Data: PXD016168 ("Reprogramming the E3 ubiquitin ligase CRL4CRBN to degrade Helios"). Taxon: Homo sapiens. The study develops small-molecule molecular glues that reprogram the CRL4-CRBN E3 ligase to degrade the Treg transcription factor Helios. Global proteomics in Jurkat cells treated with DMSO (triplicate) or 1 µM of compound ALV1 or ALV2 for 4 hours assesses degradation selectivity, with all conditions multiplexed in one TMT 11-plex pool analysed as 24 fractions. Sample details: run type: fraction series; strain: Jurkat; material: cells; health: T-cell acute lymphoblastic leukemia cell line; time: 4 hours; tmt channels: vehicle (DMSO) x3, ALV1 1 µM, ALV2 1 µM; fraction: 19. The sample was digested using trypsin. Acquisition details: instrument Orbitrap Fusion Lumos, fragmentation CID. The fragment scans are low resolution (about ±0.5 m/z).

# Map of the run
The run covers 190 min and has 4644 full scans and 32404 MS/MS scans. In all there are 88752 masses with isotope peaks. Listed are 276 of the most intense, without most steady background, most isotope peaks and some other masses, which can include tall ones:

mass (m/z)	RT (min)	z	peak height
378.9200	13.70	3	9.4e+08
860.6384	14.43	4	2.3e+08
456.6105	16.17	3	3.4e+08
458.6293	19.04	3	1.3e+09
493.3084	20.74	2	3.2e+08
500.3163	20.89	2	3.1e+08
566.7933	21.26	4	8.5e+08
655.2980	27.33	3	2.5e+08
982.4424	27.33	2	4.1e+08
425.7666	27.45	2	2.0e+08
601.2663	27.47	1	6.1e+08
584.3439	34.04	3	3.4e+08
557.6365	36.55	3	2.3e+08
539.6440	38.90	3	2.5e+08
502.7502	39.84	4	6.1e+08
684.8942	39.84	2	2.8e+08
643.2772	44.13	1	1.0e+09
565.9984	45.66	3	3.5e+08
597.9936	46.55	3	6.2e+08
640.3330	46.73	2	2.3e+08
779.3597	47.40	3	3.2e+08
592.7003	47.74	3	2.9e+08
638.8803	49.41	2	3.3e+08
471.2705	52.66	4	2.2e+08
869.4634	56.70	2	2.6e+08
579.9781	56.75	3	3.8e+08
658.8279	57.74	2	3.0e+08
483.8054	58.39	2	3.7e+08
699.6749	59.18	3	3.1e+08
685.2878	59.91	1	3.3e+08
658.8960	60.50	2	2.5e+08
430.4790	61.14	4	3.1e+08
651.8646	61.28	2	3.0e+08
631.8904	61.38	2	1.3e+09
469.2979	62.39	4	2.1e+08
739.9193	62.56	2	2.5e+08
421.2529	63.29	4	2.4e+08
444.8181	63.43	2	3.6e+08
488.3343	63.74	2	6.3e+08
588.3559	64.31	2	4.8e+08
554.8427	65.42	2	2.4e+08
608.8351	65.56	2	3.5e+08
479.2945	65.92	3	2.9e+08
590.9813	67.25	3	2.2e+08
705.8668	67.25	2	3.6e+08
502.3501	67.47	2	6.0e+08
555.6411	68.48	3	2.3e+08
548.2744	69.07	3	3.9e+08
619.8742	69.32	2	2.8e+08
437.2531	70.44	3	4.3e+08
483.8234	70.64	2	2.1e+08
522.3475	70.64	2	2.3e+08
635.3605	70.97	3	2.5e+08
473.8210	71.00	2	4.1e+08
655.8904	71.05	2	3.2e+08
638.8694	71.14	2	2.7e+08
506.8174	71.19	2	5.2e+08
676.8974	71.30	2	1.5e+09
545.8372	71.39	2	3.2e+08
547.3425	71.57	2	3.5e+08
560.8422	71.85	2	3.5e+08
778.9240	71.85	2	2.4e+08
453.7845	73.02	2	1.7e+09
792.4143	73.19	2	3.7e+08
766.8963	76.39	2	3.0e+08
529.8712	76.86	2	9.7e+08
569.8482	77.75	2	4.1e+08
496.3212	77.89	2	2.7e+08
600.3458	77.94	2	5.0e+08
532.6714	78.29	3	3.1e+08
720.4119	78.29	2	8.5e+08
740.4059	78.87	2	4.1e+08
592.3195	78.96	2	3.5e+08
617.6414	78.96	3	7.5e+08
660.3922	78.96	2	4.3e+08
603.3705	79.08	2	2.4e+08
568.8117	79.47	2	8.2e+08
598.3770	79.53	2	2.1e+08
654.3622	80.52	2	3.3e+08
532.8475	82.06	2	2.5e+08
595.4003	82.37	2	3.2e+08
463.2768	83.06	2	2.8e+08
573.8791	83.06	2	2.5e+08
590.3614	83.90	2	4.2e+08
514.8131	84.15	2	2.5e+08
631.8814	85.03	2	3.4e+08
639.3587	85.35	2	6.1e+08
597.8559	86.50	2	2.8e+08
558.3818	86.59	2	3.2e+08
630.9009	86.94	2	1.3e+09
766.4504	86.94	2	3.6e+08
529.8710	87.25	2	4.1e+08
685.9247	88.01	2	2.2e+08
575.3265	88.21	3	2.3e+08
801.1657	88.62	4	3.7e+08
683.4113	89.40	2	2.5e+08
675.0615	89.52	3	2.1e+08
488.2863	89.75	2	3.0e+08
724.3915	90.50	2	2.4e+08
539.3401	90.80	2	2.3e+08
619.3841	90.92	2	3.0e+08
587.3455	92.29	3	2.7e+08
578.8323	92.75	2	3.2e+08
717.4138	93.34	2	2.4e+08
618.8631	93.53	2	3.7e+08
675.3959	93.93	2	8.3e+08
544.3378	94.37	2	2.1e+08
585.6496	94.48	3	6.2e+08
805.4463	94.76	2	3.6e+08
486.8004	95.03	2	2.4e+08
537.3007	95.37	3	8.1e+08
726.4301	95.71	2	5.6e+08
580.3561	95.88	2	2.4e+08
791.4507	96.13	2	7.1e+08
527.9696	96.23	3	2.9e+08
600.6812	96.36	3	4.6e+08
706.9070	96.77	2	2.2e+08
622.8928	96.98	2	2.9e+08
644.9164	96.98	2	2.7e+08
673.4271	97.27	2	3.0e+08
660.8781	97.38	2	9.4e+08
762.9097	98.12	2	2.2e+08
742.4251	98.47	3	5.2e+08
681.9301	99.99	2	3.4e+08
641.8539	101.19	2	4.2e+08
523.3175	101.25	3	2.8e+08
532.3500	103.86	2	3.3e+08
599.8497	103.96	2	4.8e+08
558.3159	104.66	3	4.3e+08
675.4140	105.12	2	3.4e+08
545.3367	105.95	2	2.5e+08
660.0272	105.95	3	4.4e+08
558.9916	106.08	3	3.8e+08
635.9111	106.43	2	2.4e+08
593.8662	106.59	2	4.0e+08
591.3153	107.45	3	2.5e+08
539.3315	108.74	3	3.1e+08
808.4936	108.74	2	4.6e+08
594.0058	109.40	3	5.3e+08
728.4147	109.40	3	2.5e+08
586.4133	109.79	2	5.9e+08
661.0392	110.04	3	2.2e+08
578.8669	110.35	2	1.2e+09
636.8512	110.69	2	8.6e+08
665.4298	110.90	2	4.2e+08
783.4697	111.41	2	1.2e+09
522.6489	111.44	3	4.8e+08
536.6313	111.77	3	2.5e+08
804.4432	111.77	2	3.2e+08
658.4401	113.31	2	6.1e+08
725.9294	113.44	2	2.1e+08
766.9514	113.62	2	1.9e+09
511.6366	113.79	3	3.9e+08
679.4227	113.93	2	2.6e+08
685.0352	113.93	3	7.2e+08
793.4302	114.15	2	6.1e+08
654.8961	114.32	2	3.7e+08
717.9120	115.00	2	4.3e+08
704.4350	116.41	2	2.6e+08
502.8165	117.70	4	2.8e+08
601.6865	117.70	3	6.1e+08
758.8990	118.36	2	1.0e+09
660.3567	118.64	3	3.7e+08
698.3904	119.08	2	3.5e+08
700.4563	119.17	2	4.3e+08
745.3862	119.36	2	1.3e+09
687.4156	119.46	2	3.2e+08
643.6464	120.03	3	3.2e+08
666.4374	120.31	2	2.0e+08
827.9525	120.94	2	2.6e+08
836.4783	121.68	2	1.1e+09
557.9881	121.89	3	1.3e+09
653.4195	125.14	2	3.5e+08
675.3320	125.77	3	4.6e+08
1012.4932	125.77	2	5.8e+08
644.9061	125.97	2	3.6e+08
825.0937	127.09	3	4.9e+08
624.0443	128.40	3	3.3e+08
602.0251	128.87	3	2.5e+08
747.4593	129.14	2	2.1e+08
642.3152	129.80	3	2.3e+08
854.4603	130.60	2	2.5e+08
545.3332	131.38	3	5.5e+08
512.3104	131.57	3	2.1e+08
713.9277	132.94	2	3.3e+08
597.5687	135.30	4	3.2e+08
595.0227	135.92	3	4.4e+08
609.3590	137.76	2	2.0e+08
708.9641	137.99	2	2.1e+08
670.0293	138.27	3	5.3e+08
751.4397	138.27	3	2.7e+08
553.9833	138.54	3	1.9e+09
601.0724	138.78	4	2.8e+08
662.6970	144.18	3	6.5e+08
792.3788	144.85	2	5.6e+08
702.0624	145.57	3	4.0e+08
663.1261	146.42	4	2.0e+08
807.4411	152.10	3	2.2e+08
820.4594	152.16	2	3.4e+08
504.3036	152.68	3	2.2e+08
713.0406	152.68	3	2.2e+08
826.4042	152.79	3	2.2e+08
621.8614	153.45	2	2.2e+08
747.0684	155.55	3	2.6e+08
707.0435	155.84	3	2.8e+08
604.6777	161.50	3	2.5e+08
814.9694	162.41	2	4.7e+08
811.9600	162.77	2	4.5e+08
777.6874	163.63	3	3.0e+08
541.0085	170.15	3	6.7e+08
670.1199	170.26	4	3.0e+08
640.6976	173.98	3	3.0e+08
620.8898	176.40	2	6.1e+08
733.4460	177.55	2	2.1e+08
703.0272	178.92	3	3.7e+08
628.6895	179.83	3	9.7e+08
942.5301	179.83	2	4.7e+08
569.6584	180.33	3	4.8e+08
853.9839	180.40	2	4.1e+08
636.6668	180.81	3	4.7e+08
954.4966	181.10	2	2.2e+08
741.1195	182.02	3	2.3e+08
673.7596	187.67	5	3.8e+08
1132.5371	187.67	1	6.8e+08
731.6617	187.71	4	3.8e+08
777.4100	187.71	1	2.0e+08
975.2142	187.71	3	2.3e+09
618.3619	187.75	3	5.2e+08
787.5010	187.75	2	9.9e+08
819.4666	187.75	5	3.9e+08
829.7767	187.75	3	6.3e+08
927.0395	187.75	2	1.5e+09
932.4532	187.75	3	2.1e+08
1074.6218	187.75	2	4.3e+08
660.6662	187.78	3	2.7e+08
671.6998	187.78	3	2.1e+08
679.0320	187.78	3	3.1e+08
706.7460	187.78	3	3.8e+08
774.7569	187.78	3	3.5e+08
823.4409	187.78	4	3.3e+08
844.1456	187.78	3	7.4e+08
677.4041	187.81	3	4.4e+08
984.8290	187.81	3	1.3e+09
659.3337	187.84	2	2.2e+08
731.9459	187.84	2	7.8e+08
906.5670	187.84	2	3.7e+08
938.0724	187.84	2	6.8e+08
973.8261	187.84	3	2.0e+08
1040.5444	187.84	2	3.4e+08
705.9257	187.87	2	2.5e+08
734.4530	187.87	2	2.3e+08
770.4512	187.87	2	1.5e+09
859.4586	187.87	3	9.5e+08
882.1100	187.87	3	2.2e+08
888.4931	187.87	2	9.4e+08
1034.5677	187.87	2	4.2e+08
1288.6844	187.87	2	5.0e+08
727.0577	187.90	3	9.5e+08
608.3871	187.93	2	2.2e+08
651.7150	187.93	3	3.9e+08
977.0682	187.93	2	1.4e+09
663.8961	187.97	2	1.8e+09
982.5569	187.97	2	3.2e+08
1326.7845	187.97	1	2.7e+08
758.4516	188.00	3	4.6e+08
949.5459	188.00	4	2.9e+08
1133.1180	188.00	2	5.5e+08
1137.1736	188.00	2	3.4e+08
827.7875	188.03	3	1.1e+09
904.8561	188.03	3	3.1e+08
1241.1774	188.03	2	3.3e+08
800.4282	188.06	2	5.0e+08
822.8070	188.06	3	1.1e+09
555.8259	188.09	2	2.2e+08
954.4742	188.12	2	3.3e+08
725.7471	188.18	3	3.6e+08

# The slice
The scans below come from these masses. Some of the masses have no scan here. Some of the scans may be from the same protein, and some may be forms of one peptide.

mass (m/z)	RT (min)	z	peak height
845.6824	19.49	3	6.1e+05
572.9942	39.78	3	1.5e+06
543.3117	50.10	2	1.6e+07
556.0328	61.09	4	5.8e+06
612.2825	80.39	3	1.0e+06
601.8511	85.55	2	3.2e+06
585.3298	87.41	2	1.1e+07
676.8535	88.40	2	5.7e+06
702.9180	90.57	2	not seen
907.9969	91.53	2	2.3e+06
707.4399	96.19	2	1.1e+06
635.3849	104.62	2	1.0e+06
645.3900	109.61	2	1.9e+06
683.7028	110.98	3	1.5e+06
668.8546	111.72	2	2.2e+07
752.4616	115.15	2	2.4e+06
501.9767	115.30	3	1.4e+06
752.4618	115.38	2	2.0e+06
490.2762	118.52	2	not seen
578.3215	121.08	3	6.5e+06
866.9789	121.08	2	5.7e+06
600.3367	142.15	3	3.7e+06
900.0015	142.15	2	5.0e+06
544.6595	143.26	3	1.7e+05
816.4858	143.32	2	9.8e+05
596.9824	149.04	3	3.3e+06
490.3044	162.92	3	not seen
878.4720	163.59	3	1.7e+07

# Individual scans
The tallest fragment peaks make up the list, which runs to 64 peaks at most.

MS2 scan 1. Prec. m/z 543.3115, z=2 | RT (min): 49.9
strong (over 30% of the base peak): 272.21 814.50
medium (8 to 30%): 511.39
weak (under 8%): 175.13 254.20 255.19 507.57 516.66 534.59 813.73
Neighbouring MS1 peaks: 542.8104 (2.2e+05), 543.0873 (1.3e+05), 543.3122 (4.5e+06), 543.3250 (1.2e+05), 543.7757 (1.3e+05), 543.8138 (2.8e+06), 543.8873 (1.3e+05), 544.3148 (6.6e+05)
Matches:
  (tmt)-IENLDPR (prob. 70%)
What each peak is: 175.13 [y1], 254.20 [y2-18], 272.21 [y2], 814.50 [b5]

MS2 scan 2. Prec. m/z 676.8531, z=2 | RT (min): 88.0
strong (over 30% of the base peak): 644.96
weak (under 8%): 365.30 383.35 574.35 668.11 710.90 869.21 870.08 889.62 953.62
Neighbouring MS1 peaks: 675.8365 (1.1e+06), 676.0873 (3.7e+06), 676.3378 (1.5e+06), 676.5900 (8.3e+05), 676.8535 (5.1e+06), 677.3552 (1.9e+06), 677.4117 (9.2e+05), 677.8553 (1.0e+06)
Matches:
  (tmt)-YM(ox)VQWPGAR (prob. 60%)
What each peak is: 668.11 [p-18^2], 953.62 [b5]

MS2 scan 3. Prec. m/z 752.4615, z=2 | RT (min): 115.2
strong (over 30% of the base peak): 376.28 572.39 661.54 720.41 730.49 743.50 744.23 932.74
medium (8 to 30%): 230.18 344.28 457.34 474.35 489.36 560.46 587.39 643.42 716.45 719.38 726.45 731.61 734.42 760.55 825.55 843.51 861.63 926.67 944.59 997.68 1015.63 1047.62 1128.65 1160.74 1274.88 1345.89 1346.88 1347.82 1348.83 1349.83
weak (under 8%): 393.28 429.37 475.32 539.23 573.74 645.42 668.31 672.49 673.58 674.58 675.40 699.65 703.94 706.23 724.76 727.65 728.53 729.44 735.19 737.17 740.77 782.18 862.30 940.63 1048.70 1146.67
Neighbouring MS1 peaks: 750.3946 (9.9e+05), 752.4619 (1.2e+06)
Matches:
  (tmt)-NLDATVTALK(tmt) (prob. 99%)
What each peak is: 344.28 [b1], 376.28 [y1], 429.37 [a2], 457.34 [b2], 489.36 [y2], 560.46 [y3], 572.39 [b3], 643.42 [b4], 661.54 [y4], 716.45 [a5], 726.45 [b5-18], 727.65 [b5-18 M+1], 743.50 [p-18^2], 760.55 [y5], 825.55 [b6-18], 843.51 [b6], 861.63 [y6], 926.67 [b7-18], 932.74 [y7], 944.59 [b7], 997.68 [b8-18], 1015.63 [b8], 1047.62 [y8], 1048.70 [y8 M+1], 1128.65 [b9], 1160.74 [y9]

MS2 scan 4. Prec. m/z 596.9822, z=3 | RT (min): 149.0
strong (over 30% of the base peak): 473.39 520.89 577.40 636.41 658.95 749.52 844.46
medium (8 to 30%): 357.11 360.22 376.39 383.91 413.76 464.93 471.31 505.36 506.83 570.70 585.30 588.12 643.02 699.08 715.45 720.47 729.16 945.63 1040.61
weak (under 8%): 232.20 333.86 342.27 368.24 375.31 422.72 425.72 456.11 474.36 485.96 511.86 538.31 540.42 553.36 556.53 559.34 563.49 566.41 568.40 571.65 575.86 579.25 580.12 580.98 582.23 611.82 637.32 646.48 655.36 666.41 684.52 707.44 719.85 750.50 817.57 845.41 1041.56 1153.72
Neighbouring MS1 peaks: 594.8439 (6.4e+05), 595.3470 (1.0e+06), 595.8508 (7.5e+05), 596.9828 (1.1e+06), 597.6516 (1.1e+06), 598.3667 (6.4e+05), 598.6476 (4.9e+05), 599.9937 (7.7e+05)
Matches:
  (tmt)-YFGSC(cam)PVIYIQGR (prob. 99%)
What each peak is: 232.20 [y2], 342.27 [y3-18], 360.22 [y3], 375.31 [y6^2], 471.31 [b6^2], 473.39 [y4], 474.36 [y4 M+1], 511.86 [b7-18^2], 520.89 [b7^2], 540.42 [b2], 553.36 [y9^2], 568.40 [b8-18^2], 577.40 [b8^2], 588.12 [y10-18^2], 636.41 [y5], 637.32 [y5 M+1], 658.95 [b9^2], 666.41 [b4-18], 684.52 [b4], 699.08 [y12^2], 715.45 [b10^2], 749.52 [y6], 750.50 [y6 M+1], 844.46 [b5], 845.41 [b5 M+1], 945.63 [y8], 1040.61 [b7], 1041.56 [b7 M+1], 1153.72 [b8]

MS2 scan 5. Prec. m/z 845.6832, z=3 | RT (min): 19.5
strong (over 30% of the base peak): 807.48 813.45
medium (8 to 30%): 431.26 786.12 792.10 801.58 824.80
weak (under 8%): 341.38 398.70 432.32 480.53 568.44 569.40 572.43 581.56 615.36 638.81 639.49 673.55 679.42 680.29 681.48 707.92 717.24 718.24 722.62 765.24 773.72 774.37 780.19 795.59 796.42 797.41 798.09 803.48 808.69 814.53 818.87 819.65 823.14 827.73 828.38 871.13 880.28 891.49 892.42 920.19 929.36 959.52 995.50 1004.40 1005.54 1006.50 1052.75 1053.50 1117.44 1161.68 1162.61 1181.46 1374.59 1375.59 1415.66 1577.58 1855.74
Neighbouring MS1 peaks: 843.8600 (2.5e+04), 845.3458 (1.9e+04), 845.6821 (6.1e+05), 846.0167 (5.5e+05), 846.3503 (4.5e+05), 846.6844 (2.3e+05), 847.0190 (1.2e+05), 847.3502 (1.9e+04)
Matches:
  (tmt)-SSM(ox)QPDNSS(ph)DSDYDLHGAQR (prob. 65%)
  (tmt)-SSM(ox)QPDNS(ph)SDSDYDLHGAQR (prob. 30%)
Localization is not certain.
What each peak is, assuming the first: 431.26 [y4], 432.32 [y4 M+1], 480.53 [y8^2], 568.44 [y5], 569.40 [y5 M+1], 673.55 [y12-98^2], 679.42 [b4], 680.29 [b4 M+1], 681.48 [y6], 813.45 [p-98^3], 823.14 [y14^2], 891.49 [b6], 959.52 [y8], 1004.40 [b16-98^2], 1005.54 [b7], 1006.50 [b7 M+1], 1374.59 [b10], 1375.59 [b10 M+1]

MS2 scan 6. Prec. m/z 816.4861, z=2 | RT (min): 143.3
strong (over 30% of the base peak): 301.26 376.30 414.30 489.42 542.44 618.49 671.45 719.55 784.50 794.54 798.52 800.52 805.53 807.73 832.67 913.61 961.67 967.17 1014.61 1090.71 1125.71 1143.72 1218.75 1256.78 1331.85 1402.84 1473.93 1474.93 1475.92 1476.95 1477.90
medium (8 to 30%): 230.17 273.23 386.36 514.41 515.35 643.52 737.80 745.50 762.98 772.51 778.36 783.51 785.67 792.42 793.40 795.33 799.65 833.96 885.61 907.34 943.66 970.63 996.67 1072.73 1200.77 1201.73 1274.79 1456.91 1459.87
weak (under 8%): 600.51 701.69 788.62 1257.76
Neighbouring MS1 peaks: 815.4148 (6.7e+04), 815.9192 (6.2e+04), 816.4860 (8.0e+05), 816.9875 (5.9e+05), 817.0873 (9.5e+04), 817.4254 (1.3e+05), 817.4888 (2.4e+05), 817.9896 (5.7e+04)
Matches:
  (tmt)-ALQEELTELK(tmt) (prob. 99%)
What each peak is: 273.23 [a1], 301.26 [b1], 376.30 [y1], 386.36 [a2], 414.30 [b2], 489.42 [y2], 514.41 [a3], 542.44 [b3], 600.51 [y3-18], 618.49 [y3], 643.52 [a4], 671.45 [b4], 701.69 [y4-18], 719.55 [y4], 772.51 [a5], 783.51 [b5-17], 800.52 [b5], 807.73 [p-18^2], 832.67 [y5], 885.61 [a6], 913.61 [b6], 943.66 [y6-18], 961.67 [y6], 996.67 [b7-18], 1014.61 [b7], 1072.73 [y7-18], 1090.71 [y7], 1125.71 [b8-18], 1143.72 [b8], 1200.77 [y8-18], 1201.73 [y8-17], 1218.75 [y8], 1256.78 [b9], 1257.76 [b9 M+1], 1331.85 [y9]

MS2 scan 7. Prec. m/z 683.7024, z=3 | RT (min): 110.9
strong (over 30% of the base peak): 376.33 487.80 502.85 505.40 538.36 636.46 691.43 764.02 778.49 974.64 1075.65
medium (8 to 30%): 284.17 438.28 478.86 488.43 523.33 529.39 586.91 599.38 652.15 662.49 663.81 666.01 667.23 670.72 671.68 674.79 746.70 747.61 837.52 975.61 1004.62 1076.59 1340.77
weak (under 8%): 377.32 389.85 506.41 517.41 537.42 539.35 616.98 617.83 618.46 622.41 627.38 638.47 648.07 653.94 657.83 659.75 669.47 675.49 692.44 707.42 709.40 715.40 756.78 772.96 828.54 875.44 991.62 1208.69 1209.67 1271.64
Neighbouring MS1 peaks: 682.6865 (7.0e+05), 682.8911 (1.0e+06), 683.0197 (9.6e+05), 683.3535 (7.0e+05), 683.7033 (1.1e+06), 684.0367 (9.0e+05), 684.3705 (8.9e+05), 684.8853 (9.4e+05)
Matches:
  (tmt)-SSLTQEEAPVSWEK(tmt) (prob. 99%)
What each peak is: 376.33 [y1], 377.32 [y1 M+1], 389.85 [y4^2], 438.28 [b6^2], 487.80 [y6^2], 502.85 [b7^2], 505.40 [y2], 506.41 [y2 M+1], 517.41 [b3], 523.33 [y7^2], 529.39 [b8-18^2], 538.36 [b8^2], 586.91 [b9^2], 618.46 [b4], 627.38 [b10-18^2], 636.46 [b10^2], 691.43 [y3], 692.44 [y3 M+1], 707.42 [y10-18^2], 764.02 [b12-18^2], 772.96 [b12^2], 778.49 [y4], 828.54 [b13-18^2], 837.52 [b13^2], 875.44 [b6], 974.64 [y6], 975.61 [y6 M+1], 1004.62 [b7], 1075.65 [b8], 1076.59 [b8 M+1], 1271.64 [b10], 1340.77 [b11-18]

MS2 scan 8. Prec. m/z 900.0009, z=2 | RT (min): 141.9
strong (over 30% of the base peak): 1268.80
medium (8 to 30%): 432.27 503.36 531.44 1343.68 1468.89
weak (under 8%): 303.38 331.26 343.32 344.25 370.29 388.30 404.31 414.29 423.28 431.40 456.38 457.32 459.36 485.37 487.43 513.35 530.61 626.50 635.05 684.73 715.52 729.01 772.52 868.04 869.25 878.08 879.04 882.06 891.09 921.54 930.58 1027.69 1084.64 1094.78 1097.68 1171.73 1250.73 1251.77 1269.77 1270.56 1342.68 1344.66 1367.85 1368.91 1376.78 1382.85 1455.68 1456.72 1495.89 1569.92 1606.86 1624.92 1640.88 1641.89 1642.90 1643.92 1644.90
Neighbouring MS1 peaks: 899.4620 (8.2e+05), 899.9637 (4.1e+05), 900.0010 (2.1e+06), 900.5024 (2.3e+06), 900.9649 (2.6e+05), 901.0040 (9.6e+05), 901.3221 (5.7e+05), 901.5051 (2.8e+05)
Matches:
  (tmt)-TTVPSGPPMTAILER (prob. 99%)
What each peak is: 331.26 [b1], 414.29 [b2-18], 432.27 [b2], 503.36 [a3], 531.44 [b3], 635.05 [y12^2], 715.52 [b5], 772.52 [b6], 891.09 [p-18^2], 1027.69 [y9], 1084.64 [y10], 1097.68 [b9], 1171.73 [y11], 1250.73 [y12-18], 1268.80 [y12], 1269.77 [b11], 1367.85 [y13], 1368.91 [y13 M+1], 1382.85 [b12], 1468.89 [y14], 1495.89 [b13], 1624.92 [b14]

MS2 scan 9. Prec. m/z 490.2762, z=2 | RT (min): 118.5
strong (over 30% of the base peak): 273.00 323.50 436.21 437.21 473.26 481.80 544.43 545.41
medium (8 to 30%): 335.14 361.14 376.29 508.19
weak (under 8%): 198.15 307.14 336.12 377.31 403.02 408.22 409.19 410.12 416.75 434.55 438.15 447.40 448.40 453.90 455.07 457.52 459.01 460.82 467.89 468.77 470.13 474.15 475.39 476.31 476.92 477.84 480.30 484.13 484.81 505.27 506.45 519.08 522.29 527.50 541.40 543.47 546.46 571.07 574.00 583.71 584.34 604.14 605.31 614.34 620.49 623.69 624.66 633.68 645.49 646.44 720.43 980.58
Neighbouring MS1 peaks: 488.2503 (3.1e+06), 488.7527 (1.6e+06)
Matches: no reliable match

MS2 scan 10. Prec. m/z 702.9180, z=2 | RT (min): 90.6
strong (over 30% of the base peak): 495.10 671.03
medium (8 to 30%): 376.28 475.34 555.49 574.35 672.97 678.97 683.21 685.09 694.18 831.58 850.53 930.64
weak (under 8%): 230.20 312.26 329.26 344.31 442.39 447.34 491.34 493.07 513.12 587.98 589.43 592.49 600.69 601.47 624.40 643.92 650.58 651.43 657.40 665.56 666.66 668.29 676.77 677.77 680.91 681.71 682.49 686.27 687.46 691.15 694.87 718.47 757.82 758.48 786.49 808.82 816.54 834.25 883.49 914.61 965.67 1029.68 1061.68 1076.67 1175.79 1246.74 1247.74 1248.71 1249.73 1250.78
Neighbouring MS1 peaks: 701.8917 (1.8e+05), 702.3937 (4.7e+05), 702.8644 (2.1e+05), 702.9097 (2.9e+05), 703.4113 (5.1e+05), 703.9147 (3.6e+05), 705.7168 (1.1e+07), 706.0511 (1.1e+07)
Matches:
  (tmt)-NMVLENVK(tmt) (prob. 99%)
What each peak is: 344.31 [b1], 376.28 [y1], 447.34 [a2], 475.34 [b2 or y2], 574.35 [b3], 589.43 [y3], 687.46 [b4], 694.18 [p-18^2], 718.47 [y4], 816.54 [b5], 831.58 [y5], 930.64 [y6], 1029.68 [b7], 1061.68 [y7]

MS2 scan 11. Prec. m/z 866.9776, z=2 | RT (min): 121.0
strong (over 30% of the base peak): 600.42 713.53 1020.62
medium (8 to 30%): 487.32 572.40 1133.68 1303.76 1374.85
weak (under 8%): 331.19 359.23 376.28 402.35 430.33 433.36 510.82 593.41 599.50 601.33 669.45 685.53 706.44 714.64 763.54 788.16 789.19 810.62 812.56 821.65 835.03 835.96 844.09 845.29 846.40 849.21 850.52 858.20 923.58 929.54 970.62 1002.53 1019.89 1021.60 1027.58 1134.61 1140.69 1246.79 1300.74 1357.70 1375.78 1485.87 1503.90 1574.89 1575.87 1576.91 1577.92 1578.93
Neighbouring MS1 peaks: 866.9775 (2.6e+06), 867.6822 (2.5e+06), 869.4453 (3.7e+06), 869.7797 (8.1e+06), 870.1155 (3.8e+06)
Matches:
  (tmt)-EAGILPC(cam)GLC(cam)GK(tmt) (prob. 99%)
What each peak is: 331.19 [a1], 402.35 [a2], 430.33 [b2], 433.36 [y2], 487.32 [b3], 510.82 [y7^2], 572.40 [a4], 593.41 [y3], 600.42 [b4], 601.33 [b4 M+1], 685.53 [a5], 706.44 [y4], 713.53 [b5], 714.64 [b5 M+1], 763.54 [y5], 858.20 [p-18^2], 923.58 [y6], 970.62 [b7], 1020.62 [y7], 1021.60 [y7 M+1], 1027.58 [b8], 1133.68 [y8], 1134.61 [y8 M+1], 1140.69 [b9], 1246.79 [y9], 1300.74 [b10], 1303.76 [y10], 1374.85 [y11], 1375.78 [y11 M+1]

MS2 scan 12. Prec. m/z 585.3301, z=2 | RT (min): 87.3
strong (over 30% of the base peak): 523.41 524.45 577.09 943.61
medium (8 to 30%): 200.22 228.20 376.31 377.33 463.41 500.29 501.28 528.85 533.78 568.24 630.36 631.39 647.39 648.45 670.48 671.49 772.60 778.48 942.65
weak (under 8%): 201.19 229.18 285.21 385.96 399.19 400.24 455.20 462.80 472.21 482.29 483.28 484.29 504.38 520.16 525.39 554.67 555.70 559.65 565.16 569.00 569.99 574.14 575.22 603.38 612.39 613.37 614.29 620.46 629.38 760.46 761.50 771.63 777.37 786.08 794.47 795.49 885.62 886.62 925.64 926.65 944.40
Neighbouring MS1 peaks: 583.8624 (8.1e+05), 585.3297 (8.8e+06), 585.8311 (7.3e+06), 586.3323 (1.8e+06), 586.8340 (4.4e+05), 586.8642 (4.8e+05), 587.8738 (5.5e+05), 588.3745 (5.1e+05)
Matches:
  NIGNTFFK(tmt) (prob. 99%)
What each peak is: 200.22 [a2], 228.20 [b2], 285.21 [b3], 376.31 [y1], 399.19 [b4], 400.24 [b4 M+1], 482.29 [b5-18], 483.28 [b5-17], 500.29 [b5], 523.41 [y2], 629.38 [b6-18], 630.36 [b6-17], 647.39 [b6], 670.48 [y3], 771.63 [y4], 777.37 [b7-17], 794.47 [b7], 885.62 [y5], 925.64 [y6-17], 942.65 [y6]

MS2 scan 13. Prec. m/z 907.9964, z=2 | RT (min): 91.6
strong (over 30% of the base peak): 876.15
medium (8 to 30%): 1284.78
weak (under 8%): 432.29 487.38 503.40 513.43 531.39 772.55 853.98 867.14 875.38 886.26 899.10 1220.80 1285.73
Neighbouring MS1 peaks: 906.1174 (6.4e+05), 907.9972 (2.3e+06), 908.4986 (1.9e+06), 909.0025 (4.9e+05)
Against scan 8, the neutral mass is about 15.99 Da heavier. The peaks in common include that scan's b2 and b3. Moved by the same mass: that scan's b11 to 1285.73, y12 to 1284.78.
Matches:
  (tmt)-TTVPSGPPM(ox)TAILER (prob. 90%)
What each peak is: 432.29 [b2], 503.40 [a3], 531.39 [b3], 1284.78 [y12], 1285.73 [b11]

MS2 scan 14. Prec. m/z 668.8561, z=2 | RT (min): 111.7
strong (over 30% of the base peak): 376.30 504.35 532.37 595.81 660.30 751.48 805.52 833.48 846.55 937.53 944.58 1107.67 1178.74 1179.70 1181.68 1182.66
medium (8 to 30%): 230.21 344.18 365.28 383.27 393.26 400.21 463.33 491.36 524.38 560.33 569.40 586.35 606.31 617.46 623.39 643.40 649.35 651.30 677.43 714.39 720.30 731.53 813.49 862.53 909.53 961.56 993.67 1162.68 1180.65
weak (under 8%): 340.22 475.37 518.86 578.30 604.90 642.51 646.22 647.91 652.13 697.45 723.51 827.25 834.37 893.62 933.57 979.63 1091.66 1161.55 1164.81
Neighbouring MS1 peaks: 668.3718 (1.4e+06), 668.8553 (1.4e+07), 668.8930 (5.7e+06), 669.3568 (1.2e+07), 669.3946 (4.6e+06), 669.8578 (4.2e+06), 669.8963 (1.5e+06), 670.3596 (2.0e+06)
Matches:
  (tmt)-YMVQWPGAR (prob. 99%)
What each peak is: 365.28 [a1], 383.27 [y4-17], 393.26 [b1], 400.21 [y4], 524.38 [b2], 569.40 [y5-17], 586.35 [y5], 606.31 [b3-17], 623.39 [b3], 660.30 [p-18^2], 697.45 [y6-17], 714.39 [y6], 723.51 [a4], 751.48 [b4], 813.49 [y7], 909.53 [a5], 937.53 [b5], 944.58 [y8], 1091.66 [b7], 1162.68 [b8]

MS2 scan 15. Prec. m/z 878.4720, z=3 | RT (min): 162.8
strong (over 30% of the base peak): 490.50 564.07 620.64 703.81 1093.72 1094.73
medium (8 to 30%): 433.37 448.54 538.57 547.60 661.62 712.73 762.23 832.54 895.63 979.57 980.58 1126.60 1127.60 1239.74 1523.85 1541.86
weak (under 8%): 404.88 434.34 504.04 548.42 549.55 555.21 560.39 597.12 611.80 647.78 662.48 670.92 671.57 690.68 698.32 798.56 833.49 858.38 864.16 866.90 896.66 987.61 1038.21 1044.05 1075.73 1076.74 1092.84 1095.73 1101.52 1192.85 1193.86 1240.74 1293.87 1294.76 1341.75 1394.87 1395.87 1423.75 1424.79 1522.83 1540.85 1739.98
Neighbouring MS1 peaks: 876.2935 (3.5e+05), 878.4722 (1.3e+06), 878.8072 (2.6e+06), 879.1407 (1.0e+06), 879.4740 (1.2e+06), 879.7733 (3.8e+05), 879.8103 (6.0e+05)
Matches:
  (tmt)-NTN(deam)GSQFFITTVPTPHLDGK(tmt) (prob. 80%)
  (tmt)-N(deam)TNGSQFFITTVPTPHLDGK(tmt) (prob. 15%)
  (tmt)-NTNGSQ(deam)FFITTVPTPHLDGK(tmt) (prob. 5%)
Localization is not certain.
What each peak is, assuming the first: 433.37 [y2], 434.34 [y2 M+1], 448.54 [y6^2], 490.50 [b7^2], 538.57 [y8-18^2], 547.60 [y8^2], 560.39 [b3], 564.07 [b8^2], 597.12 [y9^2], 620.64 [b9^2], 661.62 [y4], 662.48 [y4 M+1], 670.92 [b10^2], 712.73 [b11-18^2], 762.23 [b12-18^2], 798.56 [y5], 832.54 [b6], 833.49 [b6 M+1], 895.63 [y6], 896.66 [y6 M+1], 979.57 [b7], 980.58 [b7 M+1], 1075.73 [y8-18], 1093.72 [y8], 1094.73 [y8 M+1], 1126.60 [b8], 1127.60 [b8 M+1], 1192.85 [y9], 1193.86 [y9 M+1], 1239.74 [b9], 1240.74 [b9 M+1], 1293.87 [y10], 1294.76 [y10 M+1], 1394.87 [y11], 1395.87 [y11 M+1], 1423.75 [b11-18], 1424.79 [b11-17], 1522.83 [b12-18], 1523.85 [b12-17], 1540.85 [b12]

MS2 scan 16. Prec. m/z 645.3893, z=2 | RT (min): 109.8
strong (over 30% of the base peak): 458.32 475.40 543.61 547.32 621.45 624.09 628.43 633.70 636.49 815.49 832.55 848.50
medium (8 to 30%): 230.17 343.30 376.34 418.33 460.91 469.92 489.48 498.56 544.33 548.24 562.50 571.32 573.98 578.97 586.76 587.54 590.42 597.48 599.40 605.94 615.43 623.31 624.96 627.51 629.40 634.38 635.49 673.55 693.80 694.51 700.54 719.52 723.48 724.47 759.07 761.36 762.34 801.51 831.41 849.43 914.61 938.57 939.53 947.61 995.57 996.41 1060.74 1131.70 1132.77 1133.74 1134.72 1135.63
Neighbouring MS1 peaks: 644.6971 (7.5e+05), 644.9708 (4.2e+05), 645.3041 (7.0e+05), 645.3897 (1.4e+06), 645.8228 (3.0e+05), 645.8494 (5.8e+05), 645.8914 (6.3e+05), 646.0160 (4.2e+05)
Matches:
  (tmt)-LDLEDVK(tmt) (prob. 99%)
What each peak is: 343.30 [b1], 376.34 [y1], 458.32 [b2], 475.40 [y2], 543.61 [a3], 571.32 [b3], 590.42 [y3], 636.49 [p-18^2], 700.54 [b4], 719.52 [y4], 815.49 [b5], 832.55 [y5], 914.61 [b6], 947.61 [y6]

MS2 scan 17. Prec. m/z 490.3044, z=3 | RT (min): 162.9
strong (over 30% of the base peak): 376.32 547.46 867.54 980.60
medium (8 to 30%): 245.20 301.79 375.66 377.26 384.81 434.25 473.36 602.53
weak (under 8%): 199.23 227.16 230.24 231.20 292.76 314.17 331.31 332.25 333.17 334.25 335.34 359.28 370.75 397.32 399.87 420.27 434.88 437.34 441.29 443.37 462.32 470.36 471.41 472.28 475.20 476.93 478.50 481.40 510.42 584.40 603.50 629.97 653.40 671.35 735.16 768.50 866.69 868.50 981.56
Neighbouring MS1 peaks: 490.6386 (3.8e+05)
Matches:
  LPPEFSPVIIK(tmt) (prob. 99%)
What each peak is: 245.20 [y2^2], 292.76 [b5^2], 301.79 [y3^2], 375.66 [b7-18^2], 376.32 [y1], 377.26 [y1 M+1], 384.81 [b7^2], 399.87 [y5^2], 434.25 [b8^2], 547.46 [b10^2], 584.40 [b5], 602.53 [y3], 603.50 [y3 M+1], 629.97 [y9^2], 671.35 [b6], 768.50 [b7], 867.54 [b8], 868.50 [b8 M+1], 980.60 [b9], 981.56 [b9 M+1]

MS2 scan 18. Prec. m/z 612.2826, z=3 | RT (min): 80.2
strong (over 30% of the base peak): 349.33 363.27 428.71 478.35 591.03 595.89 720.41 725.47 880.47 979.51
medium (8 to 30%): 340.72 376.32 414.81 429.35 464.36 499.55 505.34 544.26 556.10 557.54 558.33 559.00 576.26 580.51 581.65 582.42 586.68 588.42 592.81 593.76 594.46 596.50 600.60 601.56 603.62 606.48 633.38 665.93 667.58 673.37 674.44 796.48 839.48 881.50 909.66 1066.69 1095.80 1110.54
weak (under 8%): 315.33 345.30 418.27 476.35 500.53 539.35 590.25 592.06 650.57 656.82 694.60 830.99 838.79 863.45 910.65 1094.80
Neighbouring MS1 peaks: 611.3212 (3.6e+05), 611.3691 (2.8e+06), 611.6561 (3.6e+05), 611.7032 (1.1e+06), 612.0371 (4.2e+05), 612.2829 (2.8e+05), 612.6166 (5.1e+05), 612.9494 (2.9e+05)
Matches:
  (tmt)-DGWHMVC(cam)SQSWGR (prob. 99%)
What each peak is: 345.30 [b1], 363.27 [b4^2], 418.27 [y3], 428.71 [b5^2], 478.35 [b6^2], 505.34 [y4], 556.10 [y9^2], 558.33 [b7^2], 588.42 [b3], 592.81 [b8-18^2], 606.48 [p-18^3], 633.38 [y5], 656.82 [b9-18^2], 665.93 [b9^2], 720.41 [y6], 725.47 [b4], 830.99 [b12^2], 863.45 [y7-17], 880.47 [y7], 881.50 [y7 M+1], 979.51 [y8], 1110.54 [y9]

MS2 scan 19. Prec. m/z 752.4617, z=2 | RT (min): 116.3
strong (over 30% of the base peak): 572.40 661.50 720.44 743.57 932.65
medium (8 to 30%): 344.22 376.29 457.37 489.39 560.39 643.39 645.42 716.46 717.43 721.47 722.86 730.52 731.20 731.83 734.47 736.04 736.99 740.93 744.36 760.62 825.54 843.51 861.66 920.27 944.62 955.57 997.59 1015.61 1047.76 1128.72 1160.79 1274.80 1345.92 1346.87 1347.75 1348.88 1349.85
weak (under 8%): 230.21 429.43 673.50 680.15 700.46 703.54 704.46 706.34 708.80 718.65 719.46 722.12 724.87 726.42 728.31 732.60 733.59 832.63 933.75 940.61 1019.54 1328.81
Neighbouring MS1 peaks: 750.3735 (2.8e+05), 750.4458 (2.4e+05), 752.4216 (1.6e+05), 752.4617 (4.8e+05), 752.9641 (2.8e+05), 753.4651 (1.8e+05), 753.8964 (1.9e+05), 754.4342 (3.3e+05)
Same precursor as scan 3. Shared peaks include scan 3's y2, y3, y4, y5, y6, y7, y8 and y9.
Matches:
  (tmt)-NLDATVTALK(tmt) (prob. 99%)
What each peak is: 344.22 [b1], 376.29 [y1], 429.43 [a2], 457.37 [b2], 489.39 [y2], 560.39 [y3], 572.40 [b3], 643.39 [b4], 661.50 [y4], 716.46 [a5], 726.42 [b5-18], 743.57 [p-18^2], 760.62 [y5], 825.54 [b6-18], 843.51 [b6], 861.66 [y6], 932.65 [y7], 933.75 [y7 M+1], 944.62 [b7], 997.59 [b8-18], 1015.61 [b8], 1047.76 [y8], 1128.72 [b9], 1160.79 [y9]

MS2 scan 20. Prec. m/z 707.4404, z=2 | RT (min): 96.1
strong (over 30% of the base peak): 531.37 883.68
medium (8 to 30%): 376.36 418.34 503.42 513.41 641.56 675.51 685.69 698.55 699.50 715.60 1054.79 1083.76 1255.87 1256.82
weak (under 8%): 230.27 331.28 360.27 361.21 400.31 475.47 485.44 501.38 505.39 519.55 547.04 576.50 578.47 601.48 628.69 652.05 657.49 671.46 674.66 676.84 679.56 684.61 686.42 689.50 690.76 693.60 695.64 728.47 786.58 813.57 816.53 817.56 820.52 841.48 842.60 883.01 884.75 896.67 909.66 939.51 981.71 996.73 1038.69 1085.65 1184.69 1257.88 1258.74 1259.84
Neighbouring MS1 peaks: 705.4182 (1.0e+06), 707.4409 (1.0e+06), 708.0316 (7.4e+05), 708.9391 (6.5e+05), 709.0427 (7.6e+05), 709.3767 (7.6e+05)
Matches:
  (tmt)-TSIPAPLEK(tmt) (prob. 99%)
What each peak is: 331.28 [b1], 376.36 [y1], 400.31 [b2-18], 418.34 [b2], 503.42 [a3], 505.39 [y2], 513.41 [b3-18], 531.37 [b3], 601.48 [y3-17], 671.46 [a5], 715.60 [y4], 786.58 [y5], 883.68 [y6], 884.75 [y6 M+1], 909.66 [b7], 996.73 [y7], 1038.69 [b8], 1083.76 [y8]

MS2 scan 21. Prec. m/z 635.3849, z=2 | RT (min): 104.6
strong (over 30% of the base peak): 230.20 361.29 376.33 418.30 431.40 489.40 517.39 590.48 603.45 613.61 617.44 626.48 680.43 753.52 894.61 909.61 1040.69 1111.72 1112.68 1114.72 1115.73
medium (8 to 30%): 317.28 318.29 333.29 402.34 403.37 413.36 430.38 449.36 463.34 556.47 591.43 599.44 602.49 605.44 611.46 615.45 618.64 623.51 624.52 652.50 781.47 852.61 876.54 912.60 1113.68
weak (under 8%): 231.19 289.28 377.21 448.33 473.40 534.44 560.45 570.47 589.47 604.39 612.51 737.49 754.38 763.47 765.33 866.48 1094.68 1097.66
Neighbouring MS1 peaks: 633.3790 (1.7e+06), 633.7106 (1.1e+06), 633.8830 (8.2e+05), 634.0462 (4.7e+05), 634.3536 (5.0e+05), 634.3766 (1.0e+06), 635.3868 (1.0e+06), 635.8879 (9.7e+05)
Matches:
  (tmt)-MGVYTLK(tmt) (prob. 99%)
What each peak is: 333.29 [a1], 361.29 [b1], 376.33 [y1], 377.21 [y1 M+1], 418.30 [b2], 489.40 [y2 or a3], 517.39 [b3], 590.48 [y3], 591.43 [y3 M+1], 626.48 [p-18^2], 680.43 [b4], 753.52 [y4], 754.38 [y4 M+1], 763.47 [b5-18], 781.47 [b5], 852.61 [y5], 866.48 [a6], 876.54 [b6-18], 894.61 [b6], 909.61 [y6]

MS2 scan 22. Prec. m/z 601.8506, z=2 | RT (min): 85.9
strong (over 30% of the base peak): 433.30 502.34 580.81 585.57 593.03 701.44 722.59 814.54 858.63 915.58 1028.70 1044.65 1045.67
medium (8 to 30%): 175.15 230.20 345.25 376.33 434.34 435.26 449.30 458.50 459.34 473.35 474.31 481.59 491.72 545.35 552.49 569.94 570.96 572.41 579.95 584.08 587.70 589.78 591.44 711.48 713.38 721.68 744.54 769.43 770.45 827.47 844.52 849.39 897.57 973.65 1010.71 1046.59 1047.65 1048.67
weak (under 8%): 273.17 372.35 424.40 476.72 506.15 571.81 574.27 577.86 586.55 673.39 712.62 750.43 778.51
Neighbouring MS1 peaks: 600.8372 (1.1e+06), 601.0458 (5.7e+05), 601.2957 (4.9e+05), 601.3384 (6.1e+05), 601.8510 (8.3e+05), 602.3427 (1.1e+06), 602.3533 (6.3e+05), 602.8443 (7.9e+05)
Matches:
  (tmt)-DNLELTLR (prob. 99%)
What each peak is: 175.15 [y1], 345.25 [b1], 372.35 [y3-17], 459.34 [b2], 502.34 [y4], 572.41 [b3], 593.03 [p-18^2], 673.39 [a4], 701.44 [b4], 744.54 [y6], 814.54 [b5], 858.63 [y7], 897.57 [b6-18], 915.58 [b6], 1010.71 [b7-18], 1028.70 [b7]

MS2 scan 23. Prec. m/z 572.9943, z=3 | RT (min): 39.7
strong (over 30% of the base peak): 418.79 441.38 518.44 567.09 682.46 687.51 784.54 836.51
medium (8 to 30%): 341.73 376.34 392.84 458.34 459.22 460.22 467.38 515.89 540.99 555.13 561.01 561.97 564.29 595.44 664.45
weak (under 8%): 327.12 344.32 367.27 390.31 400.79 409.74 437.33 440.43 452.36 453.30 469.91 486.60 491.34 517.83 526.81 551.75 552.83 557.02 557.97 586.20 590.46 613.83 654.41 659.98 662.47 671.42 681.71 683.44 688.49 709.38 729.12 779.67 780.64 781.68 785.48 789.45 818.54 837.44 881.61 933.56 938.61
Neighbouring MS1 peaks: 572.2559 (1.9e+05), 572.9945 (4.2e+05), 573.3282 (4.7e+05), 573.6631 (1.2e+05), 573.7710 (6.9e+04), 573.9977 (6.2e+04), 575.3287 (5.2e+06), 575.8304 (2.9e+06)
Matches:
  (tmt)-VEHSPGPPPVDK(tmt) (prob. 99%)
What each peak is: 341.73 [b4^2], 376.34 [y1], 392.84 [y5^2], 418.79 [b6^2], 441.38 [y6^2], 458.34 [b2], 467.38 [b7^2], 469.91 [y7^2], 491.34 [y2], 515.89 [b8^2], 518.44 [y8^2], 561.97 [y9^2], 564.29 [b9^2], 567.09 [p-18^3], 590.46 [y3], 595.44 [b3], 664.45 [b4-18], 671.42 [b11^2], 682.46 [b4], 683.44 [b4 M+1], 687.51 [y4], 688.49 [y4 M+1], 784.54 [y5], 785.48 [y5 M+1], 818.54 [b6-18], 836.51 [b6], 837.44 [b6 M+1], 881.61 [y6], 933.56 [b7], 938.61 [y7]

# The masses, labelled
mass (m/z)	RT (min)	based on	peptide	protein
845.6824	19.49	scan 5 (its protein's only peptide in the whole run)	(tmt)-SSM(ox)QPDNSS(ph)DSDYDLHGAQR (site uncertain)	CD5 (rests on one peptide)
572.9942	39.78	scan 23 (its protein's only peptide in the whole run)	(tmt)-VEHSPGPPPVDK(tmt)	YY1AP1 (rests on one peptide)
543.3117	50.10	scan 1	(tmt)-IENLDPR (uncertain)	FAM120A, if the peptide is right
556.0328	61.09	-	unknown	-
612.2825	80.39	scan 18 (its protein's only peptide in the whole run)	(tmt)-DGWHMVC(cam)SQSWGR	CD5 (rests on one peptide)
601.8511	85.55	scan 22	(tmt)-DNLELTLR	CEP152
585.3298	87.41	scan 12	NIGNTFFK(tmt)	PPID
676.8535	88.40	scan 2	(tmt)-YM(ox)VQWPGAR (uncertain)	FAM120A, if the peptide is right
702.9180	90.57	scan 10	(tmt)-NMVLENVK(tmt)	SNRPD2
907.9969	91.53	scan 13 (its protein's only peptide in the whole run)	(tmt)-TTVPSGPPM(ox)TAILER	SBF1 (rests on one peptide)
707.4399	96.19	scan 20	(tmt)-TSIPAPLEK(tmt)	RBM6
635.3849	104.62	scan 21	(tmt)-MGVYTLK(tmt)	ASXL2
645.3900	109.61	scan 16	(tmt)-LDLEDVK(tmt)	TMF1
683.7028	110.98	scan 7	(tmt)-SSLTQEEAPVSWEK(tmt)	ASXL2
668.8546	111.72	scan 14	(tmt)-YMVQWPGAR	FAM120A
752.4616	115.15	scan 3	(tmt)-NLDATVTALK(tmt)	CEP152
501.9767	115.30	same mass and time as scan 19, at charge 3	(tmt)-NLDATVTALK(tmt)	CEP152
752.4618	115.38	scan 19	(tmt)-NLDATVTALK(tmt)	CEP152
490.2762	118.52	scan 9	unknown	-
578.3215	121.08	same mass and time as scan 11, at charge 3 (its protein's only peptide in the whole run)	(tmt)-EAGILPC(cam)GLC(cam)GK(tmt)	PATZ1 (rests on one peptide)
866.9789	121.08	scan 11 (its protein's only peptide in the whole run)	(tmt)-EAGILPC(cam)GLC(cam)GK(tmt)	PATZ1 (rests on one peptide)
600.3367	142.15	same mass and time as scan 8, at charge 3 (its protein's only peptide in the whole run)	(tmt)-TTVPSGPPMTAILER	SBF1 (rests on one peptide)
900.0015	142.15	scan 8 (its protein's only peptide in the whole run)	(tmt)-TTVPSGPPMTAILER	SBF1 (rests on one peptide)
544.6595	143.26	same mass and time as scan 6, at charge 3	(tmt)-ALQEELTELK(tmt)	CEP152
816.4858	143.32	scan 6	(tmt)-ALQEELTELK(tmt)	CEP152
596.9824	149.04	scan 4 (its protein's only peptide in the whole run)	(tmt)-YFGSC(cam)PVIYIQGR	YTHDC2 (rests on one peptide)
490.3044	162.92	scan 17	LPPEFSPVIIK(tmt)	FAM120A
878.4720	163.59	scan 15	(tmt)-NTN(deam)GSQFFITTVPTPHLDGK(tmt) (site uncertain)	PPID

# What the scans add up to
- Scans 3, 6, 19 and 22: 3 peptides of Centrosomal protein of 152 kDa (CEP152, O94986). These scans cover residues 380-389, 469-478 and 741-748 of its 1710 residues.
- Scans 5 and 18: 2 peptides of T-cell surface glycoprotein CD5 (CD5, P06127). These scans cover residues 54-66 and 475-494 of its 495 residues.
- Scans 7 and 21: 2 peptides of Putative Polycomb group protein ASXL2 (ASXL2, Q76L83). These scans cover residues 78-84 and 570-583 of its 1435 residues.
- Scans 12 and 15: 2 peptides of Peptidyl-prolyl cis-trans isomerase D (PPID, Q08752). These scans cover residues 126-145 and 228-235 of its 370 residues.
- Scans 14 and 17: 2 peptides of Constitutive coactivator of PPAR-gamma-like protein 1 (FAM120A, Q9NZB2). These scans cover residues 633-643 and 721-729 of its 1118 residues. Scans 1 and 2 may belong here too.